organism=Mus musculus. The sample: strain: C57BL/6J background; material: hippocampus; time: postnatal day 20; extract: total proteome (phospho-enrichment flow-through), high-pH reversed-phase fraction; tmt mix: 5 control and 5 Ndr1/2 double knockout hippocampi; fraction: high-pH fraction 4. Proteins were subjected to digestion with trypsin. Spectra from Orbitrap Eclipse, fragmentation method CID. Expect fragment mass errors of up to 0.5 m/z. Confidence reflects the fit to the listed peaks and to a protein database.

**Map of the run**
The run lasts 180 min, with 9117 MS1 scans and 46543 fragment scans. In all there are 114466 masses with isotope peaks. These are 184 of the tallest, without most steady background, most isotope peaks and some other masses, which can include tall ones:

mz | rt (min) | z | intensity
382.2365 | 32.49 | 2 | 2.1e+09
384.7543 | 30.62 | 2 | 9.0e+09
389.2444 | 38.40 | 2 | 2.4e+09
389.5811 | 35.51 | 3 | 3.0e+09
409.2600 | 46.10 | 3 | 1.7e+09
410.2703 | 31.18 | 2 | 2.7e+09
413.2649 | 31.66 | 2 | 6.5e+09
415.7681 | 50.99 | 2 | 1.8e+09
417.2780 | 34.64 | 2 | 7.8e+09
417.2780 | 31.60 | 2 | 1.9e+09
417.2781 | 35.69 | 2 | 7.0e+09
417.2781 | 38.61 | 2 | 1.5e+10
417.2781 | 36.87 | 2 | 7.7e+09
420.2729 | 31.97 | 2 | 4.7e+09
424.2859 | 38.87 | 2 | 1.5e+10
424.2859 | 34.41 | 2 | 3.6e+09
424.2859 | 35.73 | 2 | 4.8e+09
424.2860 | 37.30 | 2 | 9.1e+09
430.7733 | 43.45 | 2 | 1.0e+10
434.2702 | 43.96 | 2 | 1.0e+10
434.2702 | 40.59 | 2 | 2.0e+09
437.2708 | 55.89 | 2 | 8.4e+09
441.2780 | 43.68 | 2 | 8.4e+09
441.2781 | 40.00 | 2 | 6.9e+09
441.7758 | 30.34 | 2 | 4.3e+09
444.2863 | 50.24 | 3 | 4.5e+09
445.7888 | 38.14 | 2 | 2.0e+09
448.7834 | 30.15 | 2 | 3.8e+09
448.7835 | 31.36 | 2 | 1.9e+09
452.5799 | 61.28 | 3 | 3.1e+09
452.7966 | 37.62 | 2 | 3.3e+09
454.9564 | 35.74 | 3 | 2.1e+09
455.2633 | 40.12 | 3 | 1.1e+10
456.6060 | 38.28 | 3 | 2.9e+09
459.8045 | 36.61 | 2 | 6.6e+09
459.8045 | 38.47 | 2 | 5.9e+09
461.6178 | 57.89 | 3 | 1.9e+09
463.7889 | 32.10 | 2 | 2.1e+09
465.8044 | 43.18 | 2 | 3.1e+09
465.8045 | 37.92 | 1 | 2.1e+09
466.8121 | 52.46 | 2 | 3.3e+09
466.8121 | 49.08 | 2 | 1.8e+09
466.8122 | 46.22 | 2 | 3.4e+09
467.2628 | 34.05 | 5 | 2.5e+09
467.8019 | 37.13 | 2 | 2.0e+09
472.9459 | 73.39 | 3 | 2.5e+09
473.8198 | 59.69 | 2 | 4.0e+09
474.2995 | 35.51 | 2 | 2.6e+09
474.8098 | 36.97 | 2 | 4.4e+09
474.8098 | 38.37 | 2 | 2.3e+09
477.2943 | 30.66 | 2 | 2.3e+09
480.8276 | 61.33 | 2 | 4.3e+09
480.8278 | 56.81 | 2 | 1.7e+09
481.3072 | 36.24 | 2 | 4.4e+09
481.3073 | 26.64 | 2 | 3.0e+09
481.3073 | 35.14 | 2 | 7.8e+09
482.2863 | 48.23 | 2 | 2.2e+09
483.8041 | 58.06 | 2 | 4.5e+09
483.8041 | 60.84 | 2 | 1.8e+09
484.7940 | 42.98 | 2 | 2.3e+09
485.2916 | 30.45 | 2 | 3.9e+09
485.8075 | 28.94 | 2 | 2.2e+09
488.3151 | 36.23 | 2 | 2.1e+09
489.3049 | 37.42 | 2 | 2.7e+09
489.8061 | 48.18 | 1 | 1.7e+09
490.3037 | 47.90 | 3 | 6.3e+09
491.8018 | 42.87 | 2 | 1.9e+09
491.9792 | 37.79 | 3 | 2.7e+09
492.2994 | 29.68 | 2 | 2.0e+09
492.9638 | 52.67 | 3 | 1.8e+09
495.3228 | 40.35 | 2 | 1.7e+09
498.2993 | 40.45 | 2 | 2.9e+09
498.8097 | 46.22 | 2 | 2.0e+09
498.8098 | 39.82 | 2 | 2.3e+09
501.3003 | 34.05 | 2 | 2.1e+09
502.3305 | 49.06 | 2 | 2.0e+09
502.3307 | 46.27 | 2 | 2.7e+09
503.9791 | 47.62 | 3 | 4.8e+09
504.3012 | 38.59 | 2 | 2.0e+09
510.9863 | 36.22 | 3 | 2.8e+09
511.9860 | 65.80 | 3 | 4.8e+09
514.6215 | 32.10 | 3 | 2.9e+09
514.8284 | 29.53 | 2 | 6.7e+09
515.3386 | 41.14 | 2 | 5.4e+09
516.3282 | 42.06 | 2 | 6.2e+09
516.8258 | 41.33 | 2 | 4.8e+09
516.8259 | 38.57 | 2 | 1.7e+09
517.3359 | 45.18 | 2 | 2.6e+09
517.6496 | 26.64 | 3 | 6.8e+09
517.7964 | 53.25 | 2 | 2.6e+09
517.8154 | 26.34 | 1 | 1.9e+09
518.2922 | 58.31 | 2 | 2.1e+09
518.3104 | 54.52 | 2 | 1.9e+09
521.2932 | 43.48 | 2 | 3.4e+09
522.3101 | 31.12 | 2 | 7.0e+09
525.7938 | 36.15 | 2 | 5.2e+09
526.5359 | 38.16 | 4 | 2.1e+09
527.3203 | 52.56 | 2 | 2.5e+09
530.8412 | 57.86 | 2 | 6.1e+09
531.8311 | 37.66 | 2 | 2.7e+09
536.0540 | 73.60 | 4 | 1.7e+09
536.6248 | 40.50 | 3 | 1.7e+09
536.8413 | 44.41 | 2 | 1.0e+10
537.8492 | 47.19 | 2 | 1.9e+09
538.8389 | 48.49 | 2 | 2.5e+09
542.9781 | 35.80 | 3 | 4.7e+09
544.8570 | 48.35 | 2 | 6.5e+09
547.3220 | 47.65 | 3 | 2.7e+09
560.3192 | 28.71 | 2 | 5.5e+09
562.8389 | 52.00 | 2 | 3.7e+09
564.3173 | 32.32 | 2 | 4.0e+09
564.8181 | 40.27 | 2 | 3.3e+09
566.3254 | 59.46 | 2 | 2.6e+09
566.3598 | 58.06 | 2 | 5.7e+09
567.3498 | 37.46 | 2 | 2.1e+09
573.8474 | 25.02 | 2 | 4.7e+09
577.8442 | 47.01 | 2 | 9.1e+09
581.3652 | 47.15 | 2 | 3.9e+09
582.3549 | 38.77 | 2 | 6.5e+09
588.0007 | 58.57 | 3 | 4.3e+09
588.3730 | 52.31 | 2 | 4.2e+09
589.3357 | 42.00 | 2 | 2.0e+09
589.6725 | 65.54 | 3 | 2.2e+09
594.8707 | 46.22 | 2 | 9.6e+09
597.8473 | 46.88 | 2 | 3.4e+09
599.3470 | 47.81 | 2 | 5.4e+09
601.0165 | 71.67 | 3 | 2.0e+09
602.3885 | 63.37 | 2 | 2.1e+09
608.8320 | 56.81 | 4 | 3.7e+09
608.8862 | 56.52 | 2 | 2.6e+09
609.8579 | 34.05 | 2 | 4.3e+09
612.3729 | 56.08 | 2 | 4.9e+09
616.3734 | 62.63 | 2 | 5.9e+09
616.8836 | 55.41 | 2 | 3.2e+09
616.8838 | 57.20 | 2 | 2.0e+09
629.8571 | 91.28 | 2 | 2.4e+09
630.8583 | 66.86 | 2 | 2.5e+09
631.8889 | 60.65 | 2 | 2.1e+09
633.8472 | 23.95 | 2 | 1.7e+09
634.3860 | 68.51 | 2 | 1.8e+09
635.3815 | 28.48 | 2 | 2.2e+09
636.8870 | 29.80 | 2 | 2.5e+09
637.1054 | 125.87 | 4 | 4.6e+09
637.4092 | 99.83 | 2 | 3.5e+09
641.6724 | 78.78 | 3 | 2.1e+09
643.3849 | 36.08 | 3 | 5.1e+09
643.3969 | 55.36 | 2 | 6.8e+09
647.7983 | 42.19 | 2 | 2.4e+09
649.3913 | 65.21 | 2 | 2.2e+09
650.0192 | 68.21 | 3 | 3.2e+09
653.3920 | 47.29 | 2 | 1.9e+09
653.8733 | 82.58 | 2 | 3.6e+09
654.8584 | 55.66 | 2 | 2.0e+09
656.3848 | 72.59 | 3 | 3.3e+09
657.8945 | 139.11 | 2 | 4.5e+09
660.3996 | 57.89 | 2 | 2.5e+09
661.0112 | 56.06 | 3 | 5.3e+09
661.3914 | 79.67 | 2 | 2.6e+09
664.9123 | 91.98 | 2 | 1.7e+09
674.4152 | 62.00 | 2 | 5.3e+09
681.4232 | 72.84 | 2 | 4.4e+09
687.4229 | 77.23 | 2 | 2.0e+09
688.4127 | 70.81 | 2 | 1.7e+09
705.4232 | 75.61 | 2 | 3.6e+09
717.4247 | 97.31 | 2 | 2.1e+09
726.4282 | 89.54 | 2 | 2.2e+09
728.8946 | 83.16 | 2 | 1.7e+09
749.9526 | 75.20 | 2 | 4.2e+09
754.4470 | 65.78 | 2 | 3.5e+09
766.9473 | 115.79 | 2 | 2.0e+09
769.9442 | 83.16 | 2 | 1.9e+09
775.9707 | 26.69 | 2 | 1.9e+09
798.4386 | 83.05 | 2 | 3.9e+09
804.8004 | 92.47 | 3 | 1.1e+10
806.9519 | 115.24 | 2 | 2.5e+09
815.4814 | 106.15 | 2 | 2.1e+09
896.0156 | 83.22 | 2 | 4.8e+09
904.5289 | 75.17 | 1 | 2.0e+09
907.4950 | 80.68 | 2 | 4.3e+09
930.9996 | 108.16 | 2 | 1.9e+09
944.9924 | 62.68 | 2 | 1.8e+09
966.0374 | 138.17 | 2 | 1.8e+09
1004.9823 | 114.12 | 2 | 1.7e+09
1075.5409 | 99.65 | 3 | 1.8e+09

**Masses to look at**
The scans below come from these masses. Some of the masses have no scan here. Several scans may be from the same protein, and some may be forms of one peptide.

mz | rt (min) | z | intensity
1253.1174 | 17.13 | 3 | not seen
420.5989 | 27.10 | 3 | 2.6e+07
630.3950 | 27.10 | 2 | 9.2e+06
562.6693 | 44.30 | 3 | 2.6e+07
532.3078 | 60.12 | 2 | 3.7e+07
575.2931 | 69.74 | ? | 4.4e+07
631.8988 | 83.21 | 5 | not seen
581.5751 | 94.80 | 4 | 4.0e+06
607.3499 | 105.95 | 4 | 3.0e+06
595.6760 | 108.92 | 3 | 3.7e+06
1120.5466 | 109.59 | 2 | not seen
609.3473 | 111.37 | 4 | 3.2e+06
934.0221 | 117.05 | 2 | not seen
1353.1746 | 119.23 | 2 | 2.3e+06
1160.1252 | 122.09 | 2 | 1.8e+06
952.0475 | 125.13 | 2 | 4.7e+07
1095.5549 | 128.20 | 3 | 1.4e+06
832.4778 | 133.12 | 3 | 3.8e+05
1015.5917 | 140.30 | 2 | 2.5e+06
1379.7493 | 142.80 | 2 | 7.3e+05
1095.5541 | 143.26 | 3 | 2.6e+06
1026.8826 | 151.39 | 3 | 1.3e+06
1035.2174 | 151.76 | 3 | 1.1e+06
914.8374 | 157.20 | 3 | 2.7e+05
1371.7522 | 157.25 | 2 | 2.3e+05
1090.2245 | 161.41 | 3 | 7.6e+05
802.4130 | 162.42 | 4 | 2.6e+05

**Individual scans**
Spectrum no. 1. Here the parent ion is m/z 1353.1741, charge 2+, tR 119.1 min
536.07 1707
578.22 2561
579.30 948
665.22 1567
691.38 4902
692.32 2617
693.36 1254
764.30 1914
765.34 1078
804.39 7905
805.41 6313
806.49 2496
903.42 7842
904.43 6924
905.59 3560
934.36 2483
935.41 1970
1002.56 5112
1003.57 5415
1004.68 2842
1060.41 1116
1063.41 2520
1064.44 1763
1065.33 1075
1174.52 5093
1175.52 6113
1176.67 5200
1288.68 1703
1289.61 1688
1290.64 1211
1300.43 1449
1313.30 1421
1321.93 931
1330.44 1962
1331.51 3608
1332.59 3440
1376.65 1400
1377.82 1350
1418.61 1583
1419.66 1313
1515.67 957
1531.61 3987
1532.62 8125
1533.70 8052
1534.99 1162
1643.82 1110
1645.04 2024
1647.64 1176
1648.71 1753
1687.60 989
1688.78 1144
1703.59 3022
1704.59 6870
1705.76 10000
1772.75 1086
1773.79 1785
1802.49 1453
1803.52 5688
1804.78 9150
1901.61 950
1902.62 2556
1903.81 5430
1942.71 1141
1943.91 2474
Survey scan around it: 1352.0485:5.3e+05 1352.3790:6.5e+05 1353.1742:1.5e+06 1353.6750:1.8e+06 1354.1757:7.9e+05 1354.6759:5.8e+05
Likeliest peptide: (+229.16)-C(+57.02)STLLVVGDNSPAVEAVVEC(+57.02)NSR
Estimated confidence: 0.99
Annotation:
536.07,y4
578.22,b3
579.30,b3 iso1
665.22,y5
691.38,b4
692.32,b4 iso1
764.30,y6
765.34,y6 iso1
804.39,b5
903.42,b6
934.36,y8
1002.56,b7
1063.41,y9
1064.44,y9 iso1
1174.52,b9
1288.68,b10
1289.61,b10 iso1
1330.44,y12
1531.61,y14
1703.59,y16

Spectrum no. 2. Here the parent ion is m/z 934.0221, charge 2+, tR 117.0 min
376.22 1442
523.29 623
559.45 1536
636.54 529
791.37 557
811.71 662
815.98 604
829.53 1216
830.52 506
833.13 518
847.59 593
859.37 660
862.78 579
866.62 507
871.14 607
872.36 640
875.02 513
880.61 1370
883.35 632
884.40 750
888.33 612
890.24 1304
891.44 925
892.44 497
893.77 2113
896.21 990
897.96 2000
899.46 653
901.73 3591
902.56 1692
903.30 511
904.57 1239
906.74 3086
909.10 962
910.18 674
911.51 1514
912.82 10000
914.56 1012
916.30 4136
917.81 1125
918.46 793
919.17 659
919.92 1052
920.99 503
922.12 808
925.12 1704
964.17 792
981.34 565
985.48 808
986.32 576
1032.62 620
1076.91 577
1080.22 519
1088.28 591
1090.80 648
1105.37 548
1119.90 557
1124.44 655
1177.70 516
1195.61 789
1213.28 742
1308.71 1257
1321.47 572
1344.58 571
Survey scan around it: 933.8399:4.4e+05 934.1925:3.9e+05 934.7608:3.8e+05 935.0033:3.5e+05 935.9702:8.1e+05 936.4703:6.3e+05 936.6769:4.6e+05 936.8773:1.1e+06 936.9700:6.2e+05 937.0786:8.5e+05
Likeliest peptide: (+229.16)-DVDLAC(+57.02)QTVLFK(+229.16)
Estimated confidence: 0.90
Annotation:
376.22,y1
523.29,y2
559.45,b3
636.54,y3
903.30,b6
925.12,prec-H2O++
1177.70,y8-H2O
1195.61,y8
1308.71,y9
1344.58,b10

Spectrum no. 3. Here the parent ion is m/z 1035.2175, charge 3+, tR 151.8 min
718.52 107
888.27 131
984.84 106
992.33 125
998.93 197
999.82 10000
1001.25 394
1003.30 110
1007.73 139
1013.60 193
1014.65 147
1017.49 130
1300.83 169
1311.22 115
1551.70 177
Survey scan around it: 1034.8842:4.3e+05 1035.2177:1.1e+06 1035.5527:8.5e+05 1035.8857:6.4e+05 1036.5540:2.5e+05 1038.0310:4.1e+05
Likeliest peptide: no reliable match

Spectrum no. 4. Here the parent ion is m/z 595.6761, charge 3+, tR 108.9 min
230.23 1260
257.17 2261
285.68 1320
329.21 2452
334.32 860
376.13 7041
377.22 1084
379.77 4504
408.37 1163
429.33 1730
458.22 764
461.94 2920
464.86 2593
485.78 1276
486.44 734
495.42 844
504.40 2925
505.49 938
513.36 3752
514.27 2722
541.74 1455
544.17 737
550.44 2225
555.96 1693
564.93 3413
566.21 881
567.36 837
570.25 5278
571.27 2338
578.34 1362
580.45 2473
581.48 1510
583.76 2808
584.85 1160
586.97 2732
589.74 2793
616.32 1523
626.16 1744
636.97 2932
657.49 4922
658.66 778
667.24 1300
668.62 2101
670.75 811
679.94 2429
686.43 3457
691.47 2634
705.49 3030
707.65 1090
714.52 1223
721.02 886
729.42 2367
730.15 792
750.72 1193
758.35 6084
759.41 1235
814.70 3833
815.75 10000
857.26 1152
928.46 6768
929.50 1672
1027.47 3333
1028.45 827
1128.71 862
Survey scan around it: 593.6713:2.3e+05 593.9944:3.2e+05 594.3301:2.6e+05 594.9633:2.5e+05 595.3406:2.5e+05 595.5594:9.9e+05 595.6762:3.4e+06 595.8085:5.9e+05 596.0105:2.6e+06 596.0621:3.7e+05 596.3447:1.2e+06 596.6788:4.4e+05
Likeliest peptide: (+229.16)-DIIDELVTSGHK(+229.16)
Estimated confidence: 0.99
Annotation:
257.17,y2++
285.68,y3++
329.21,y4++
376.13,y1
377.22,y1 iso1
379.77,y5++
429.33,y6++
458.22,b2
464.86,b6++
485.78,y7++
513.36,y2
550.44,y8++
555.96,b8-H2O++
564.93,b8++
570.25,y3
589.74,prec-H2O+++
636.97,b10++
657.49,y4
658.66,y4 iso1
686.43,b4
705.49,b11++
721.02,y11++
758.35,y5
759.41,y5 iso1
857.26,y6
928.46,b6
929.50,b6 iso1
1027.47,b7
1028.45,b7 iso1
1128.71,b8

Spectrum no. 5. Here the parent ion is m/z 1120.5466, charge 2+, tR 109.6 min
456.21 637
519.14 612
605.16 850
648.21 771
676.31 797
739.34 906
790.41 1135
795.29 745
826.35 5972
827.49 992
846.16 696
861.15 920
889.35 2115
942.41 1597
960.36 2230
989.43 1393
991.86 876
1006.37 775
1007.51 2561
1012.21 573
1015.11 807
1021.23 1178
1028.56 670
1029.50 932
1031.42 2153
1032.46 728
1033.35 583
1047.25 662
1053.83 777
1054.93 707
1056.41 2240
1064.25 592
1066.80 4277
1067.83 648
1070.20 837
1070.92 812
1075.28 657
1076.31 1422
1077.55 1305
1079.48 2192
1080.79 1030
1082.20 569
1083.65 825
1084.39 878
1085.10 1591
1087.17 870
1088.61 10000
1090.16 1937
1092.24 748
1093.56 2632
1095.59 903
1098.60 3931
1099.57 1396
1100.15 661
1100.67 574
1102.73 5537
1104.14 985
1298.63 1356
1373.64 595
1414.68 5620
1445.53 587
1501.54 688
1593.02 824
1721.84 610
Likeliest peptide: (+229.16)-C(+57.02)EEFFSQAADSPSVPALR
Estimated confidence: 0.99
Annotation:
456.21,y4
519.14,b2
648.21,b3
739.34,y7
795.29,b4
826.35,y8
827.49,y8 iso1
942.41,b5
1029.50,b6
1083.65,y11
1298.63,y13
1414.68,b10
1445.53,y14
1501.54,b11
1593.02,y15
1721.84,y16

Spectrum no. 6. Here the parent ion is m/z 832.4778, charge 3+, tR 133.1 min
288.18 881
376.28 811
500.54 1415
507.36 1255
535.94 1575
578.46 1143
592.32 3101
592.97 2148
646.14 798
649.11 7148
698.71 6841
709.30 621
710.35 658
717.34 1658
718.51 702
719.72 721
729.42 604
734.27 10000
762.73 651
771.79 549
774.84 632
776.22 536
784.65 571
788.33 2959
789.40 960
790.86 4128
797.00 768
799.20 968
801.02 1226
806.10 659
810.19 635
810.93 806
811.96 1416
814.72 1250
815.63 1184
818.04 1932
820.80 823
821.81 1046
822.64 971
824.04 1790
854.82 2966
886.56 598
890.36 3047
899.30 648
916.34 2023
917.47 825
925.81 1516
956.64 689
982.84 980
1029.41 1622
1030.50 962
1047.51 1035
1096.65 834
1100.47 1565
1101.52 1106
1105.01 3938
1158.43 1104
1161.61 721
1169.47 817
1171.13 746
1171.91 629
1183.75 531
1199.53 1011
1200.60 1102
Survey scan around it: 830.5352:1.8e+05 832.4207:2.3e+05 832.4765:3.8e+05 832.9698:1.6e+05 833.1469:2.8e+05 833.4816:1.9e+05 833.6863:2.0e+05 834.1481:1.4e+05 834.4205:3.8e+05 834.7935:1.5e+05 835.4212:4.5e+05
Likeliest peptide: (+229.16)-GEK(+229.16)PEALIVALQAANEDLR
Estimated confidence: 0.99
Annotation:
288.18,y2
535.94,b6++
592.32,b7++
646.14,y5
649.11,b8++
698.71,b9++
717.34,y6
718.51,y6 iso1
734.27,b10++
788.33,y7
789.40,y7 iso1
790.86,b11++
854.82,b12++
890.36,b13++
899.30,y8-NH3
916.34,y8
917.47,y8 iso1
925.81,b14++
982.84,b15++
1029.41,y9
1030.50,y9 iso1
1047.51,b16++
1100.47,y10
1101.52,y10 iso1
1105.01,y18++ or b17++
1161.61,b18++
1183.75,b7
1199.53,y11

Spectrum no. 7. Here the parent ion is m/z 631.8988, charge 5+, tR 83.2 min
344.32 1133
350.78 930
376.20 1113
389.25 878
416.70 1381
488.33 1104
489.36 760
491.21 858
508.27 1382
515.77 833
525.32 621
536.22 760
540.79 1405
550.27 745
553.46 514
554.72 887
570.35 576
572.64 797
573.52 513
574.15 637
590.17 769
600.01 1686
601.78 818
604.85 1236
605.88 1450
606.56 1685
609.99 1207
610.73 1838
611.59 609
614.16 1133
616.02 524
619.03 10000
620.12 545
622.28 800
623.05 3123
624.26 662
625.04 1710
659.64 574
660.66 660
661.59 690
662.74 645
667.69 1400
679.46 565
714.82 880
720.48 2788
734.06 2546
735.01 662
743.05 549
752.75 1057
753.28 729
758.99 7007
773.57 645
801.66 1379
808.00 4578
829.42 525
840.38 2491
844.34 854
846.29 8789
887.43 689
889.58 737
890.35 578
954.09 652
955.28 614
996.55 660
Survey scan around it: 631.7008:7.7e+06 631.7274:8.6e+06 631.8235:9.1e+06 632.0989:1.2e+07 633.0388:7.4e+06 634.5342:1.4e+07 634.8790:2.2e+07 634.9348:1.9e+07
Likeliest peptide: (+229.16)-NFQDFDC(+57.02)QEHDIETPHGMVHVTIR as its M+1 isotope
Estimated confidence: 0.95
Annotation:
491.21,b2 or y13-H2O+++
619.03,b3
620.12,b3 iso1
625.04,y5
734.06,b4
735.01,b4 iso1
846.29,y21+++

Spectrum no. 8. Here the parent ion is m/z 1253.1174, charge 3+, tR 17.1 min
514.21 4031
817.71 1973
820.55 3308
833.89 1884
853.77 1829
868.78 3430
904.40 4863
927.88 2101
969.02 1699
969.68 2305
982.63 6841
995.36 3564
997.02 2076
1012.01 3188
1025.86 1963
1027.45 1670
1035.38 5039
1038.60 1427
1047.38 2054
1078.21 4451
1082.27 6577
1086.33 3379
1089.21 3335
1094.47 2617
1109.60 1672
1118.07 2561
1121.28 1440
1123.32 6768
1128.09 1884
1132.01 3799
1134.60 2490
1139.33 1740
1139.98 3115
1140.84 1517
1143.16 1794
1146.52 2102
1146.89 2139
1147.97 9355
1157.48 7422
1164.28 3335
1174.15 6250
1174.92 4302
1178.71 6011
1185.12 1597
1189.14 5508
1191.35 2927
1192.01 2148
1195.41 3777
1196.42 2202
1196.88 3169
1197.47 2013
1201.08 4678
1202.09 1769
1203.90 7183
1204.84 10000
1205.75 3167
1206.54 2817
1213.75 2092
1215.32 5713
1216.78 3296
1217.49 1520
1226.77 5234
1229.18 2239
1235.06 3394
Likeliest peptide: no peptide assigned

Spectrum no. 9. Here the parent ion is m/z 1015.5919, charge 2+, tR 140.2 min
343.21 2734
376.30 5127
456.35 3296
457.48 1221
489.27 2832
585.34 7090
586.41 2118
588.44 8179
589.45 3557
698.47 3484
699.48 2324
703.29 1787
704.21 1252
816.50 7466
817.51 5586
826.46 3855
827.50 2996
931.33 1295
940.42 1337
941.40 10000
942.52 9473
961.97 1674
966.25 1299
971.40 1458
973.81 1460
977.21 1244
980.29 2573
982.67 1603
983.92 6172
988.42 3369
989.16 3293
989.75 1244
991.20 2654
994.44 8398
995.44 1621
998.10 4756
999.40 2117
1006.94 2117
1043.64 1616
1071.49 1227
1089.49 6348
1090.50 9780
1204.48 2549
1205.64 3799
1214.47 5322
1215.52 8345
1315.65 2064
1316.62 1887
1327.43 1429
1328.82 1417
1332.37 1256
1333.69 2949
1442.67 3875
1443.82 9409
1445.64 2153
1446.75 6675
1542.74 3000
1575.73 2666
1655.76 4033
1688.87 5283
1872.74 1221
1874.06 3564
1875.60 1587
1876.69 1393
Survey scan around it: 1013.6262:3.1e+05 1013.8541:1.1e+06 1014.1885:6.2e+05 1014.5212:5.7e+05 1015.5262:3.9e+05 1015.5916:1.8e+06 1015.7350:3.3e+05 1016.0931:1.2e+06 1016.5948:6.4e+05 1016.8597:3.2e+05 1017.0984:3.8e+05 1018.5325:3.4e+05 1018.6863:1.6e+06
Likeliest peptide: (+229.16)-ILELQDTGDLDVLK(+229.16)
Estimated confidence: 0.99
Annotation:
343.21,b1
376.30,y1
456.35,b2
457.48,b2 iso1
489.27,y2
585.34,b3
586.41,b3 iso1
588.44,y3
589.45,y3 iso1
698.47,b4
703.29,y4
816.50,y5
826.46,b5
931.33,y6
941.40,b6
988.42,y7
1071.49,y8-H2O or a8
1089.49,y8
1204.48,y9
1214.47,b9
1315.65,y10-NH3
1316.62,y10-NH3 iso1
1327.43,b10
1442.67,b11
1445.64,y11

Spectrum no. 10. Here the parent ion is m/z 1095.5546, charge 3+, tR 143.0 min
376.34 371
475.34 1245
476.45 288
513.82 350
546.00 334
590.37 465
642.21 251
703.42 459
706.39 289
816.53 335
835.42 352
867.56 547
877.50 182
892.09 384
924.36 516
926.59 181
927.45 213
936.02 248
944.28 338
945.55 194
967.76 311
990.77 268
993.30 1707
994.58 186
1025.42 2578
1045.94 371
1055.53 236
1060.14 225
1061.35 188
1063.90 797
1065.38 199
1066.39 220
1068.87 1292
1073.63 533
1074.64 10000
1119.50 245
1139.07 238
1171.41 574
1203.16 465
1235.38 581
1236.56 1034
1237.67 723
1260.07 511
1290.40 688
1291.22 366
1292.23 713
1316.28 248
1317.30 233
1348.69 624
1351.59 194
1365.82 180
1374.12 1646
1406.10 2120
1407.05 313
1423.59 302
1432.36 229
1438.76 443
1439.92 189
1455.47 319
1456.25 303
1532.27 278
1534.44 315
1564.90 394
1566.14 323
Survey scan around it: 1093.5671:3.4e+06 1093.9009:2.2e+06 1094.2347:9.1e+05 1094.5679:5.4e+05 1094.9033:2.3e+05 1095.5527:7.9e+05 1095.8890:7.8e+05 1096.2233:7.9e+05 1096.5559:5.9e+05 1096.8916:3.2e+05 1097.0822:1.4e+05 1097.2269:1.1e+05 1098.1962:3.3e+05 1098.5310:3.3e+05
Likeliest peptide: (+229.16)-EM(+15.99)AEIRDQMQQQLSDYEQLLDVK(+229.16)
Estimated confidence: 0.95
Close rivals: (+229.16)-EMAEIRDQM(+15.99)QQQLSDYEQLLDVK(+229.16) (confidence 0.05)
Same sequence; the site is what is uncertain.
Annotation (best match):
376.34,y1
475.34,y2
476.45,y2 iso1
590.37,y3
703.42,y4
706.39,b4
816.53,y5
867.56,b12++
1055.53,y7-H2O
1073.63,y7
1236.56,y8
1237.67,y8 iso1
1290.40,y19++
1406.10,b21++
1438.76,y10
1439.92,y10 iso1

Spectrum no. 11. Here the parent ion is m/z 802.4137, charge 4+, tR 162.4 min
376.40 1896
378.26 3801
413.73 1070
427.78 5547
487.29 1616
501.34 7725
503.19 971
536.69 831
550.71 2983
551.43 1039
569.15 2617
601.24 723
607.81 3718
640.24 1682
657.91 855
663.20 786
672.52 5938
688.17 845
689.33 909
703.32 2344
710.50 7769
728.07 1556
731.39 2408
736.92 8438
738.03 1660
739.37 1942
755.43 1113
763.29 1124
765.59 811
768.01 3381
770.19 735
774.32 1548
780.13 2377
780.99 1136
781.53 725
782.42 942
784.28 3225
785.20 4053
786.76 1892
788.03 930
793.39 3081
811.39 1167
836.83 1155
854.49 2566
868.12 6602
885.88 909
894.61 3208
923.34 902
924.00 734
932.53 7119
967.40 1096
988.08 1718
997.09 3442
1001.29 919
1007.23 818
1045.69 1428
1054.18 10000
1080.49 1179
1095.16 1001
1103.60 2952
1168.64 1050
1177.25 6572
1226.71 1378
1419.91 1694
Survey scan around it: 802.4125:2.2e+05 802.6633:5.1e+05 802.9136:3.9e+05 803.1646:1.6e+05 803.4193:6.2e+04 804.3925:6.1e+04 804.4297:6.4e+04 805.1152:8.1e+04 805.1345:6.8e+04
Likeliest peptide: (+229.16)-DSHWVFVNEEISDPEILDLVHSALGR
Estimated confidence: 0.99
Annotation:
378.26,b4++
427.78,b5++
501.34,b6++
503.19,y5
550.71,b7++
569.15,b3
607.81,b8++
640.24,y6
663.20,b9-H2O++
672.52,b9++
703.32,y19+++
710.50,y13++
736.92,b10++
739.37,y7
755.43,b4
768.01,y14++
785.20,y21+++
793.39,b11++
811.39,y15++
836.83,b12++
854.49,b5
868.12,y16++
894.61,b13++
932.53,y17++
967.40,y9
988.08,y18-H2O++
997.09,y18++
1001.29,b6
1054.18,y19++
1080.49,y10
1103.60,y20++
1177.25,y21++
1226.71,y22++
1419.91,y13

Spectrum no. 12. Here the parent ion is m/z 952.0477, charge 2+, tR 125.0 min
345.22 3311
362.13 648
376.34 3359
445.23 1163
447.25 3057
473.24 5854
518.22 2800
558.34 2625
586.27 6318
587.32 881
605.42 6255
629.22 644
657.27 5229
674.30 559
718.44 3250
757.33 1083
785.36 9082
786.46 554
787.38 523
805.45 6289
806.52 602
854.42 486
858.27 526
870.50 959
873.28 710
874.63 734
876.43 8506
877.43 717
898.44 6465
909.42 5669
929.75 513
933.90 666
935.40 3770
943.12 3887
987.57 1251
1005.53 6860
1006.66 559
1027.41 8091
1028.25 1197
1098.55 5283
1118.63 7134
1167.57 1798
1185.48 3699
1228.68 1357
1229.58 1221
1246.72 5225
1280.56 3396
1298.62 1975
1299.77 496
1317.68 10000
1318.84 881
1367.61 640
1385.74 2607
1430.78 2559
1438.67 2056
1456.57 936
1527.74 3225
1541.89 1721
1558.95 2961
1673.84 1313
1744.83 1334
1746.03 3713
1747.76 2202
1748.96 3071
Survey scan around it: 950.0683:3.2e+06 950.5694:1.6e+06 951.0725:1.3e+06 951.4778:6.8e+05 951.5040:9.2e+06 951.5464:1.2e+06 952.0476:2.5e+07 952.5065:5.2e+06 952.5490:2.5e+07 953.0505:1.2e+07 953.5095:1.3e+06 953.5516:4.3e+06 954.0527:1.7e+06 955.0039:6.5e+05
Likeliest peptide: (+229.16)-DQIAQLEASLSAAK(+229.16)
Estimated confidence: 0.99
Annotation:
345.22,b1
376.34,y1
445.23,a2
447.25,y2
473.24,b2
518.22,y3
558.34,a3
586.27,b3
605.42,y4
629.22,a4
657.27,b4
718.44,y5
757.33,a5
785.36,b5
786.46,b5 iso1
805.45,y6
806.52,y6 iso1
870.50,a6
876.43,y7
877.43,y7 iso1
898.44,b6
943.12,prec-H2O++
987.57,y8-H2O
1005.53,y8
1006.66,y8 iso1
1027.41,b7
1028.25,b7 iso1
1098.55,b8
1118.63,y9
1167.57,b9-H2O
1185.48,b9
1228.68,y10-H2O
1229.58,y10-H2O iso1
1246.72,y10
1298.62,b10
1317.68,y11
1318.84,y11 iso1
1367.61,b11-H2O
1385.74,b11
1430.78,y12
1438.67,b12-H2O
1527.74,b13
1541.89,y13-NH3
1558.95,y13

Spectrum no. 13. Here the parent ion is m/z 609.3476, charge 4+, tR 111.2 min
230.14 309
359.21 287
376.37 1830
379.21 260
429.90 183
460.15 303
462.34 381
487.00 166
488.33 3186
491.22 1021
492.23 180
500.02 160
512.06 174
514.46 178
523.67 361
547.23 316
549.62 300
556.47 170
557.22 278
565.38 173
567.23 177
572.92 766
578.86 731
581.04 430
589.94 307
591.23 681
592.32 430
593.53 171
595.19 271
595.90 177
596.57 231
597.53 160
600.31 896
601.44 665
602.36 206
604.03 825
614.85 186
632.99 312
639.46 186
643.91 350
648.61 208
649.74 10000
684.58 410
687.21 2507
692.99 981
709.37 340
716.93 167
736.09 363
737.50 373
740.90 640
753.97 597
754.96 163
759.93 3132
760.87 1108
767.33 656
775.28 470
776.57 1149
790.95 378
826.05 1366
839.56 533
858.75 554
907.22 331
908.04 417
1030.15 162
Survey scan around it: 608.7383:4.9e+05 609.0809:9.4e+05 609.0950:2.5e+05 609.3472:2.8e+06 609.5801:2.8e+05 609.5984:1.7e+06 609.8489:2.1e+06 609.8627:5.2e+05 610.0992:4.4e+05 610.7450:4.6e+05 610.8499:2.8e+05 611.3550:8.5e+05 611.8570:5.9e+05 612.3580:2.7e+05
Likeliest peptide: (+229.16)-EELRELNDRLAVYIDK(+229.16)
Estimated confidence: 0.99
Annotation:
376.37,y1
488.33,b2
491.22,y2
492.23,y2 iso1
604.03,y8++
649.74,y14+++
692.99,b9++ or y15+++
767.33,y4
839.56,y12++

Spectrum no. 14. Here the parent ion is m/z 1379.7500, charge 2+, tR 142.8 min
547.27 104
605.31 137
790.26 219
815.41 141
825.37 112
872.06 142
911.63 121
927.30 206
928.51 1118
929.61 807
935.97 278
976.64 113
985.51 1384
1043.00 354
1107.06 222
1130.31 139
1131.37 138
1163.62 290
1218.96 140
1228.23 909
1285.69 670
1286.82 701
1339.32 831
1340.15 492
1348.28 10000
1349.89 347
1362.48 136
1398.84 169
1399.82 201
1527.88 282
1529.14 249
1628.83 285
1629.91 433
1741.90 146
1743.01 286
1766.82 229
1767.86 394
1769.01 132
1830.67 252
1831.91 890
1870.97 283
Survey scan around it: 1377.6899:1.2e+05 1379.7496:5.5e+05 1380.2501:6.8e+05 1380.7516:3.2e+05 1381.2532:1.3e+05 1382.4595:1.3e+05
Likeliest peptide: (+42.01)-M(+15.99)DELQDVQLTEIK(+229.16)PLLNDK(+229.16)
Estimated confidence: 0.99
Annotation:
605.31,y3
790.26,b6
928.51,y6
929.61,y6 iso1
935.97,y12++
985.51,y13++
1043.00,y14++
1107.06,y15++
1163.62,y16++
1285.69,y7
1398.84,y8
1527.88,y9
1628.83,y10

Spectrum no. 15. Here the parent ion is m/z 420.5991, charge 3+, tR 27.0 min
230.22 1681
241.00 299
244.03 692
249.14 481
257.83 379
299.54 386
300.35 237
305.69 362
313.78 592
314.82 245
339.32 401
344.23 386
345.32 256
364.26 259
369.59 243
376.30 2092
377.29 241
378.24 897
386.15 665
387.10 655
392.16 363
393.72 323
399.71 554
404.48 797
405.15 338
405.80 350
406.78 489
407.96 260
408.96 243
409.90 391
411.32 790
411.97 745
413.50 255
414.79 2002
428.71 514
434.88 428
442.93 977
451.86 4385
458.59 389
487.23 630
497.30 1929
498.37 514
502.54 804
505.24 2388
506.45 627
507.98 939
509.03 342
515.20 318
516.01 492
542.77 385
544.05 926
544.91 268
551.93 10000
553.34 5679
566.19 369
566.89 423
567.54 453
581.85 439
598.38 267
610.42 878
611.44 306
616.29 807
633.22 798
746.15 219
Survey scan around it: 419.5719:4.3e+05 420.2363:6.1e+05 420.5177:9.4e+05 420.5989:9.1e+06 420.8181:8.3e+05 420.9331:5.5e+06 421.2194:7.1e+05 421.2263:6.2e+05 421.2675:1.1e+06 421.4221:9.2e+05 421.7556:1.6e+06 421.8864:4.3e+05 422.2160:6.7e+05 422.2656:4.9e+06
Likeliest peptide: (+229.16)-RGAIEGAK(+229.16)
Estimated confidence: 0.98
Annotation:
376.30,y1
377.29,y1 iso1
386.15,b1
414.79,prec-H2O+++
442.93,b7++
497.30,b3-NH3
498.37,b3-NH3 iso1
616.29,y4-NH3
633.22,y4

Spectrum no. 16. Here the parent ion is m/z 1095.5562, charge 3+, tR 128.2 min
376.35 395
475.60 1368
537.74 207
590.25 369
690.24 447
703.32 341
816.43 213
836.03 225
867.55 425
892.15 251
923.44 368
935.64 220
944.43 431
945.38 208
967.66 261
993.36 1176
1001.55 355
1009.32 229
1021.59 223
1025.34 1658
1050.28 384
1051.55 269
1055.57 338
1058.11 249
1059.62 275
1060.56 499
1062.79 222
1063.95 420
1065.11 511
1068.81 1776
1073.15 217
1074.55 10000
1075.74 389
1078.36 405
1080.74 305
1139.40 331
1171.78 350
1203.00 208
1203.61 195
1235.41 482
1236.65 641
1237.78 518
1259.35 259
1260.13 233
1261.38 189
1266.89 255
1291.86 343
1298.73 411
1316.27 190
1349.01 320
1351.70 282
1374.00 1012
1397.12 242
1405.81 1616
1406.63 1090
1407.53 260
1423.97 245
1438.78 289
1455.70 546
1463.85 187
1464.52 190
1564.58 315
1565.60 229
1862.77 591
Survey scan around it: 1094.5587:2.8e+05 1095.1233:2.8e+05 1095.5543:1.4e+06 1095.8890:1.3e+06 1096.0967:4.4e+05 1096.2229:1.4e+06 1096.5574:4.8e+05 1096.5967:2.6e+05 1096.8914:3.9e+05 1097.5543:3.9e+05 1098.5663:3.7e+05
Same precursor as scan 10, but 15 min earlier. A modification may sit on another residue here, which would move the fragments between the two sites. Recurring here: that scan's b21++, y1, y2, y3, y4, y5, y8 and y10.
Likeliest peptide: (+229.16)-EMAEIRDQM(+15.99)QQQLSDYEQLLDVK(+229.16)
Estimated confidence: 0.90
Close rivals: (+229.16)-EM(+15.99)AEIRDQMQQQLSDYEQLLDVK(+229.16) (confidence 0.10)
Same sequence; the site is what is uncertain.
Annotation (best match):
376.35,y1
475.60,y2
590.25,y3
690.24,b4
703.32,y4
816.43,y5
867.55,b12++
944.43,y6
945.38,y6 iso1
967.66,b14++
1025.34,b15++
1055.57,y7-H2O
1074.55,b7
1075.74,b7 iso1
1236.65,y8
1237.78,y8 iso1
1291.86,b19++
1351.70,y9
1405.81,b21++
1438.78,y10

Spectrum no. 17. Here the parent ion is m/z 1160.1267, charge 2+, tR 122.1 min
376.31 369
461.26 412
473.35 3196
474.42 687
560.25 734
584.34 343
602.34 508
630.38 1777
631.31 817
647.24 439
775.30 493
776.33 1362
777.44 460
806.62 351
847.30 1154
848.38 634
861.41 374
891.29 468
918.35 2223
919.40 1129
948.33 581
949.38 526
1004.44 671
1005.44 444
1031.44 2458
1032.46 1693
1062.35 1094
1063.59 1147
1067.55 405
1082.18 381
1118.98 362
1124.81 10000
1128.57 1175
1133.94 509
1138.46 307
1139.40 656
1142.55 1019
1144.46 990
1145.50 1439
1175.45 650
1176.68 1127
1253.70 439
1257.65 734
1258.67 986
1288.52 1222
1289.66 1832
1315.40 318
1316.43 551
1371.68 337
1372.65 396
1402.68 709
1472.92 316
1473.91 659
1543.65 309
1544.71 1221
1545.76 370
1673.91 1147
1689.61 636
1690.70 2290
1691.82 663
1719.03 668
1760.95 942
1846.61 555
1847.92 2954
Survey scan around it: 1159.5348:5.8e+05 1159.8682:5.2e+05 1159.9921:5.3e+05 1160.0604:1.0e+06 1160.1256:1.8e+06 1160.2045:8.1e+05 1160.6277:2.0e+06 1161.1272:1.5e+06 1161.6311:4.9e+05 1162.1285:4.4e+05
Likeliest peptide: (+229.16)-C(+57.02)AVSEAAIILNSC(+57.02)VEPK(+229.16)
Estimated confidence: 0.99
Annotation:
376.31,y1
461.26,b2
473.35,y2
474.42,y2 iso1
560.25,b3
584.34,y3-H2O
602.34,y3
647.24,b4
776.33,b5
777.44,b5 iso1
847.30,b6
848.38,b6 iso1
861.41,y5
918.35,b7
919.40,b7 iso1
948.33,y6
1031.44,b8
1032.46,b8 iso1
1062.35,y7
1144.46,b9
1175.45,y8
1257.65,b10
1288.52,y9
1371.68,b11
1472.92,y11
1543.65,y12

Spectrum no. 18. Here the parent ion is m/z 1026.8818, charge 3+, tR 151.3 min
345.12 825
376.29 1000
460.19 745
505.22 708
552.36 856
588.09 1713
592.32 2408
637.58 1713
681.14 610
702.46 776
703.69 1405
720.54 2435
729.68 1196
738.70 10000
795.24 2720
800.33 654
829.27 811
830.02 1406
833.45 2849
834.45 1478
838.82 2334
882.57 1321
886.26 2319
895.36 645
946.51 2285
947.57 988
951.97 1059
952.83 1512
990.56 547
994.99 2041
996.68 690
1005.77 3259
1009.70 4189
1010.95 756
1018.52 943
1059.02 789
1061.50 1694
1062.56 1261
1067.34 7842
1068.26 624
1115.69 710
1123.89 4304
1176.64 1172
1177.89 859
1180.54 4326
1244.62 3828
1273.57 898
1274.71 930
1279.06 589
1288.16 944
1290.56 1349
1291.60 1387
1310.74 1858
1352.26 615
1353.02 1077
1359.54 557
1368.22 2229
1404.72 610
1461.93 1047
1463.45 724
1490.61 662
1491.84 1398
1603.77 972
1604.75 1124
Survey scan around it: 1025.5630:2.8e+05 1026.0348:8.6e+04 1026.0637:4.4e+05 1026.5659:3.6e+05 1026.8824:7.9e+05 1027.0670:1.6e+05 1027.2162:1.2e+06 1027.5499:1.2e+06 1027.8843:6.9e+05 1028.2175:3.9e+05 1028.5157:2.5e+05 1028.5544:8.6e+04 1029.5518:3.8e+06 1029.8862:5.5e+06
Likeliest peptide: (+229.16)-DDRVFQLAVSDLSLNDDILQSEK(+229.16)
Estimated confidence: 0.99
Annotation:
345.12,b1
376.29,y1
460.19,b2
505.22,y2
552.36,b7++
588.09,b8++
592.32,y3
637.58,b9++
681.14,b10++
738.70,b11++
795.24,b12++
833.45,y5
838.82,b13++
946.51,y6
947.57,y6 iso1
951.97,b15++
952.83,y15++
990.56,b6
1009.70,b16++
1061.50,y7
1062.56,y7 iso1
1067.34,b17++
1123.89,b18++
1176.64,y8
1180.54,b19++
1244.62,b20++
1273.57,y9-NH3 or b9
1288.16,b21++
1290.56,y9
1352.26,b22++
1368.22,y22++
1490.61,y11
1603.77,y12
1604.75,y12 iso1

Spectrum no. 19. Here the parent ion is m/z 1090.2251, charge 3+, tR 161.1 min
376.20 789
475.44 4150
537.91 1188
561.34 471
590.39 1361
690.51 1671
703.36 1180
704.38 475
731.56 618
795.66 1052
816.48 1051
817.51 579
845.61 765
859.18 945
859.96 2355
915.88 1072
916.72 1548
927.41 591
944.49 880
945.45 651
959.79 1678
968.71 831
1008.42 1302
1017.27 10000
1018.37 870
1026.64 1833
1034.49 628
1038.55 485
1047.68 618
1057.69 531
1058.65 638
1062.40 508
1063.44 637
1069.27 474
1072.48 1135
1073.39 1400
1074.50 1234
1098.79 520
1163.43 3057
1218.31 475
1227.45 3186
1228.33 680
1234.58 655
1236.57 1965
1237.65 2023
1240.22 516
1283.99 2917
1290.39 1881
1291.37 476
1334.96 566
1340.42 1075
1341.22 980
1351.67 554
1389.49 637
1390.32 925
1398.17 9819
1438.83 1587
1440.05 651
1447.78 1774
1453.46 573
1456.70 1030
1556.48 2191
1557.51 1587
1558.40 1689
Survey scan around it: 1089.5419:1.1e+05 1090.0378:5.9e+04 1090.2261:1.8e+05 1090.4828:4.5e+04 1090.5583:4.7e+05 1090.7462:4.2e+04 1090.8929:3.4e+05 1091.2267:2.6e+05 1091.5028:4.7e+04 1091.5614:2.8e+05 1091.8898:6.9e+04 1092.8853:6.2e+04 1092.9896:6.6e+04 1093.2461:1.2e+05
Relative to scan 10, the neutral mass is about 15.99 Da lighter. Recurring here: that scan's y1, y2, y3, y4, y5, y8, y10 and y19++. Moved by the same mass: that scan's b4 to 690.51.
Likeliest peptide: (+229.16)-EMAEIRDQMQQQLSDYEQLLDVK(+229.16)
Estimated confidence: 0.99
Annotation:
376.20,y1
475.44,y2
537.91,b7++
561.34,b3
590.39,y3
690.51,b4
703.36,y4
704.38,y4 iso1
731.56,b10++
795.66,b11++
816.48,y5
817.51,y5 iso1
915.88,b13++
944.49,y6
945.45,y6 iso1
959.79,b14++ or y14-H2O++
968.71,y14++
1017.27,b15++
1163.43,b17++
1218.31,b18-H2O++
1227.45,b18++
1236.57,y8
1283.99,b19++
1290.39,y19++
1340.42,b20++
1351.67,y9
1390.32,y21++
1438.83,y10

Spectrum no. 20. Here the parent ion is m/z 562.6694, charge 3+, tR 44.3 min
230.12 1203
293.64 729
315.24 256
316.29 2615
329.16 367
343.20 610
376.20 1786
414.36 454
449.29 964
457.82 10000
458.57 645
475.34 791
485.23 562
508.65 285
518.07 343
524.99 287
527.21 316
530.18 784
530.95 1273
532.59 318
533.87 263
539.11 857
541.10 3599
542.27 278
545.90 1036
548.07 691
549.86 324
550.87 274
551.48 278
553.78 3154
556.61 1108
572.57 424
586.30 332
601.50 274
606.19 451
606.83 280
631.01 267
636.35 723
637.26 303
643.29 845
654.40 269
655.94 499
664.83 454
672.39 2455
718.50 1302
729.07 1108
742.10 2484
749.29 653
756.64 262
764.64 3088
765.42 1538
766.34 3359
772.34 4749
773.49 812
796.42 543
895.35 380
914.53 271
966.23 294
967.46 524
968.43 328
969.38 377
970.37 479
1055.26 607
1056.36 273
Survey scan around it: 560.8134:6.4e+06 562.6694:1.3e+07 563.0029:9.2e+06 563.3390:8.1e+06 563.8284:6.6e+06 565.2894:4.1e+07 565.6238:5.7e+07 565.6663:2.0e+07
Likeliest peptide: (+229.16)-IAASAEPADRVK(+229.16)
Estimated confidence: 0.99
Annotation:
315.24,a1
316.29,y3++
343.20,b1
376.20,y1
414.36,b2
457.82,y6++
475.34,y2
485.23,b3
556.61,prec-H2O+++
601.50,y9++
643.29,b5
655.94,b11++
672.39,y11++
772.34,b6
773.49,b6 iso1
914.53,y6

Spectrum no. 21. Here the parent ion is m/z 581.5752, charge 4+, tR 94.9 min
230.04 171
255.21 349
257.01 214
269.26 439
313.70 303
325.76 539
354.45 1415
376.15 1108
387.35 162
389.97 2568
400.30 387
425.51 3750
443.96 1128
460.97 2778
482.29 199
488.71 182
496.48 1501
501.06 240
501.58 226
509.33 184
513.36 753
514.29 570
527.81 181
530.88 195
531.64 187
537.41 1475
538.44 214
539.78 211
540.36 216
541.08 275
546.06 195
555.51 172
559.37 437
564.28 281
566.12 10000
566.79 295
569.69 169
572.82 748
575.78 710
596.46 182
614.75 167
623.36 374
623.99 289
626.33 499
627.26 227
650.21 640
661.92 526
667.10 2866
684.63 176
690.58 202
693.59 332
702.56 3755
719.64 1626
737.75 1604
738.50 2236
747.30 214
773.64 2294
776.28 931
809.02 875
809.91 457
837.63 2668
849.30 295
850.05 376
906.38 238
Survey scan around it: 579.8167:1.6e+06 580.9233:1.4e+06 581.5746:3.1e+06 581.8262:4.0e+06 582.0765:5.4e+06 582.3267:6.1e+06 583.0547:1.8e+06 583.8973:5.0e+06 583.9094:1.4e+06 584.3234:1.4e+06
Likeliest peptide: (+229.16)-GLHLGAAAASEDDLFLHK(+229.16)
Estimated confidence: 0.99
Annotation:
354.45,b5++
376.15,y1
389.97,b6++
400.30,b2
425.51,b7++
443.96,y5++
460.97,b8++
496.48,b9++
513.36,y2
537.41,b3
538.44,b3 iso1
626.33,y3
627.26,y3 iso1
661.92,b12++
667.10,y9++
702.56,y10++
719.64,b13++
737.75,y11++
773.64,y4 or y12++
776.28,b14++
809.02,y13++
837.63,y14++

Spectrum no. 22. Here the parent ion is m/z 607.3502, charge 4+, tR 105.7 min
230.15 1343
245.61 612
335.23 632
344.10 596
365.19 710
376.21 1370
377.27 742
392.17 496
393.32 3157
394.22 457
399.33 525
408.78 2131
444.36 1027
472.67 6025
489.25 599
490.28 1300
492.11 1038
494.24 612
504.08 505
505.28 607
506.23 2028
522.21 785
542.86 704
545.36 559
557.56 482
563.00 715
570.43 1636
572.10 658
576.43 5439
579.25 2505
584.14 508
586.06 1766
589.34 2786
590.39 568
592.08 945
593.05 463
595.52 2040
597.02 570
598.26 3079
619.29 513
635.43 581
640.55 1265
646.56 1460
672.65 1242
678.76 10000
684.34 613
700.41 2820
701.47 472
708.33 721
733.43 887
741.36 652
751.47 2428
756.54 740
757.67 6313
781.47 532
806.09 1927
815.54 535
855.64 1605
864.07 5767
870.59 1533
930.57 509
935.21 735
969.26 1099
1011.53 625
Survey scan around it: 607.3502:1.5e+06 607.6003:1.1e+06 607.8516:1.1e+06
Likeliest peptide: (+229.16)-YPPLPVDK(+229.16)LEEEINRR
Estimated confidence: 0.99
Annotation:
365.19,a1
393.32,b1
394.22,b1 iso1
408.78,y6++
472.67,y9+++
490.28,b2
576.43,y12+++
646.56,y14+++
678.76,y15+++
700.41,b4
701.47,b4 iso1
708.33,y9++
741.36,b9++
751.47,b15+++
806.09,b10++
815.54,y11++
864.07,y12++
870.59,b11++
935.21,b12++
969.26,y14++
1011.53,b7

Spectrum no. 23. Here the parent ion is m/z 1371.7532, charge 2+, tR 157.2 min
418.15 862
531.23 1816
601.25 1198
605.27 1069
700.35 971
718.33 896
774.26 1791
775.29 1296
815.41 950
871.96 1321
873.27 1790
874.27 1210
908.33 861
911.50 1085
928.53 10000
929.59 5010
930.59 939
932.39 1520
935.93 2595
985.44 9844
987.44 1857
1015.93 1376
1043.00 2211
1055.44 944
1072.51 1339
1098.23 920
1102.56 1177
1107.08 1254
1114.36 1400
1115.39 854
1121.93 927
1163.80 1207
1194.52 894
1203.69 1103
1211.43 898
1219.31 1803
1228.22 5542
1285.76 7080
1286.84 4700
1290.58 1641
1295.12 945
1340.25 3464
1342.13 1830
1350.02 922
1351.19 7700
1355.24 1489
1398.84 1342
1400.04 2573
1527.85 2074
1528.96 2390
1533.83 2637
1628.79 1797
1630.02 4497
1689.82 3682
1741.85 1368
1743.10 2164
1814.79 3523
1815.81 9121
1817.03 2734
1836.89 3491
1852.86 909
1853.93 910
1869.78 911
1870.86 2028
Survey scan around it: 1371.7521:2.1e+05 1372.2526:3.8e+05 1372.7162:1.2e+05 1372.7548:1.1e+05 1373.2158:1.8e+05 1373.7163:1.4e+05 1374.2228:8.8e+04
Compared with scan 14, the neutral mass is about 15.99 Da lighter. The peaks in common include scan 14's y3, y6, y7, y8, y9, y10, y13++ and y15++. Moved by the same mass: scan 14's b6 to 774.26.
Likeliest peptide: (+42.01)-MDELQDVQLTEIK(+229.16)PLLNDK(+229.16)
Estimated confidence: 0.99
Annotation:
418.15,b3
531.23,b4
605.27,y3
700.35,y4-H2O
718.33,y4
774.26,b6
815.41,y10++
871.96,y11++
873.27,b7
874.27,b7 iso1
911.50,y6-NH3
928.53,y6
929.59,y6 iso1
985.44,y13++
1107.08,y15++
1114.36,b9
1115.39,b9 iso1
1285.76,y7
1286.84,y7 iso1
1398.84,y8
1527.85,y9
1528.96,y9 iso1
1628.79,y10
1814.79,b13

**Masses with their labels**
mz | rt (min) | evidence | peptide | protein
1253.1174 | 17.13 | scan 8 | unlabelled | -
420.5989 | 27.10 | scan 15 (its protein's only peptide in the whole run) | (+229.16)-RGAIEGAK(+229.16) | Myo7a (rests on one peptide)
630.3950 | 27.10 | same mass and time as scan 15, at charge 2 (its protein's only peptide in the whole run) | (+229.16)-RGAIEGAK(+229.16) | Myo7a (rests on one peptide)
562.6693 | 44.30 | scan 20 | (+229.16)-IAASAEPADRVK(+229.16) | Dst
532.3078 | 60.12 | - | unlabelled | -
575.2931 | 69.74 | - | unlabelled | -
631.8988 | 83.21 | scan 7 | (+229.16)-NFQDFDC(+57.02)QEHDIETPHGMVHVTIR as its M+1 isotope | Ndrg3
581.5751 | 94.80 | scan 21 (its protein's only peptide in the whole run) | (+229.16)-GLHLGAAAASEDDLFLHK(+229.16) | Bhlhe22 (rests on one peptide)
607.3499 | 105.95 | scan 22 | (+229.16)-YPPLPVDK(+229.16)LEEEINRR | Ptpra
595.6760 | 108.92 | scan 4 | (+229.16)-DIIDELVTSGHK(+229.16) | Dst
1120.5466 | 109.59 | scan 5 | (+229.16)-C(+57.02)EEFFSQAADSPSVPALR | Dst
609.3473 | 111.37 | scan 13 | (+229.16)-EELRELNDRLAVYIDK(+229.16) | Lmnb1
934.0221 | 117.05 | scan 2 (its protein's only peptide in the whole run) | (+229.16)-DVDLAC(+57.02)QTVLFK(+229.16) | Adgrb2 (rests on one peptide)
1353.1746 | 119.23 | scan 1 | (+229.16)-C(+57.02)STLLVVGDNSPAVEAVVEC(+57.02)NSR | Ndrg3
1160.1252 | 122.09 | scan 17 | (+229.16)-C(+57.02)AVSEAAIILNSC(+57.02)VEPK(+229.16) | Zfr
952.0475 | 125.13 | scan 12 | (+229.16)-DQIAQLEASLSAAK(+229.16) | Lmnb1
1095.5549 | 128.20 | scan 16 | (+229.16)-EMAEIRDQM(+15.99)QQQLSDYEQLLDVK(+229.16) (site uncertain) | Lmnb1
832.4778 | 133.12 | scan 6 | (+229.16)-GEK(+229.16)PEALIVALQAANEDLR | Jakmip2
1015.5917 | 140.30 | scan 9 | (+229.16)-ILELQDTGDLDVLK(+229.16) | Grid1
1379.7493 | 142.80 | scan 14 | (+42.01)-M(+15.99)DELQDVQLTEIK(+229.16)PLLNDK(+229.16) | Ndrg3
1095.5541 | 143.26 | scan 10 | (+229.16)-EM(+15.99)AEIRDQMQQQLSDYEQLLDVK(+229.16) (site uncertain) | Lmnb1
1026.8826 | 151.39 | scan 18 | (+229.16)-DDRVFQLAVSDLSLNDDILQSEK(+229.16) | Grid1
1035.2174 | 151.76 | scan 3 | unlabelled | -
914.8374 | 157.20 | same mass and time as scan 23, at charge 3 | (+42.01)-MDELQDVQLTEIK(+229.16)PLLNDK(+229.16) | Ndrg3
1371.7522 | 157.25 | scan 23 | (+42.01)-MDELQDVQLTEIK(+229.16)PLLNDK(+229.16) | Ndrg3
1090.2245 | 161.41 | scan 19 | (+229.16)-EMAEIRDQMQQQLSDYEQLLDVK(+229.16) | Lmnb1
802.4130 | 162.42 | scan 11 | (+229.16)-DSHWVFVNEEISDPEILDLVHSALGR | Grid1

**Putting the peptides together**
- Scans 1, 7, 14 and 23: 3 peptides of Protein NDRG3 (Ndrg3, Q9QYF9). These scans cover residues 1-19, 24-47 and 254-276 of its 375 residues.
- Scans 4, 5 and 20: 3 peptides of Dystonin (Dst, Q91ZU6). These scans cover residues 1129-1146, 5390-5401 and 5705-5716 of its 7393 residues.
- Scans 9, 11 and 18: 3 peptides of Glutamate receptor ionotropic, delta-1 (Grid1, Q61627). These scans cover residues 37-59, 252-277 and 788-801 of its 1009 residues.
- Scans 10, 12, 13, 16 and 19: 3 peptides of Lamin-B1 (Lmnb1, P14733). These scans cover residues 35-50, 169-182 and 346-368 of its 588 residues.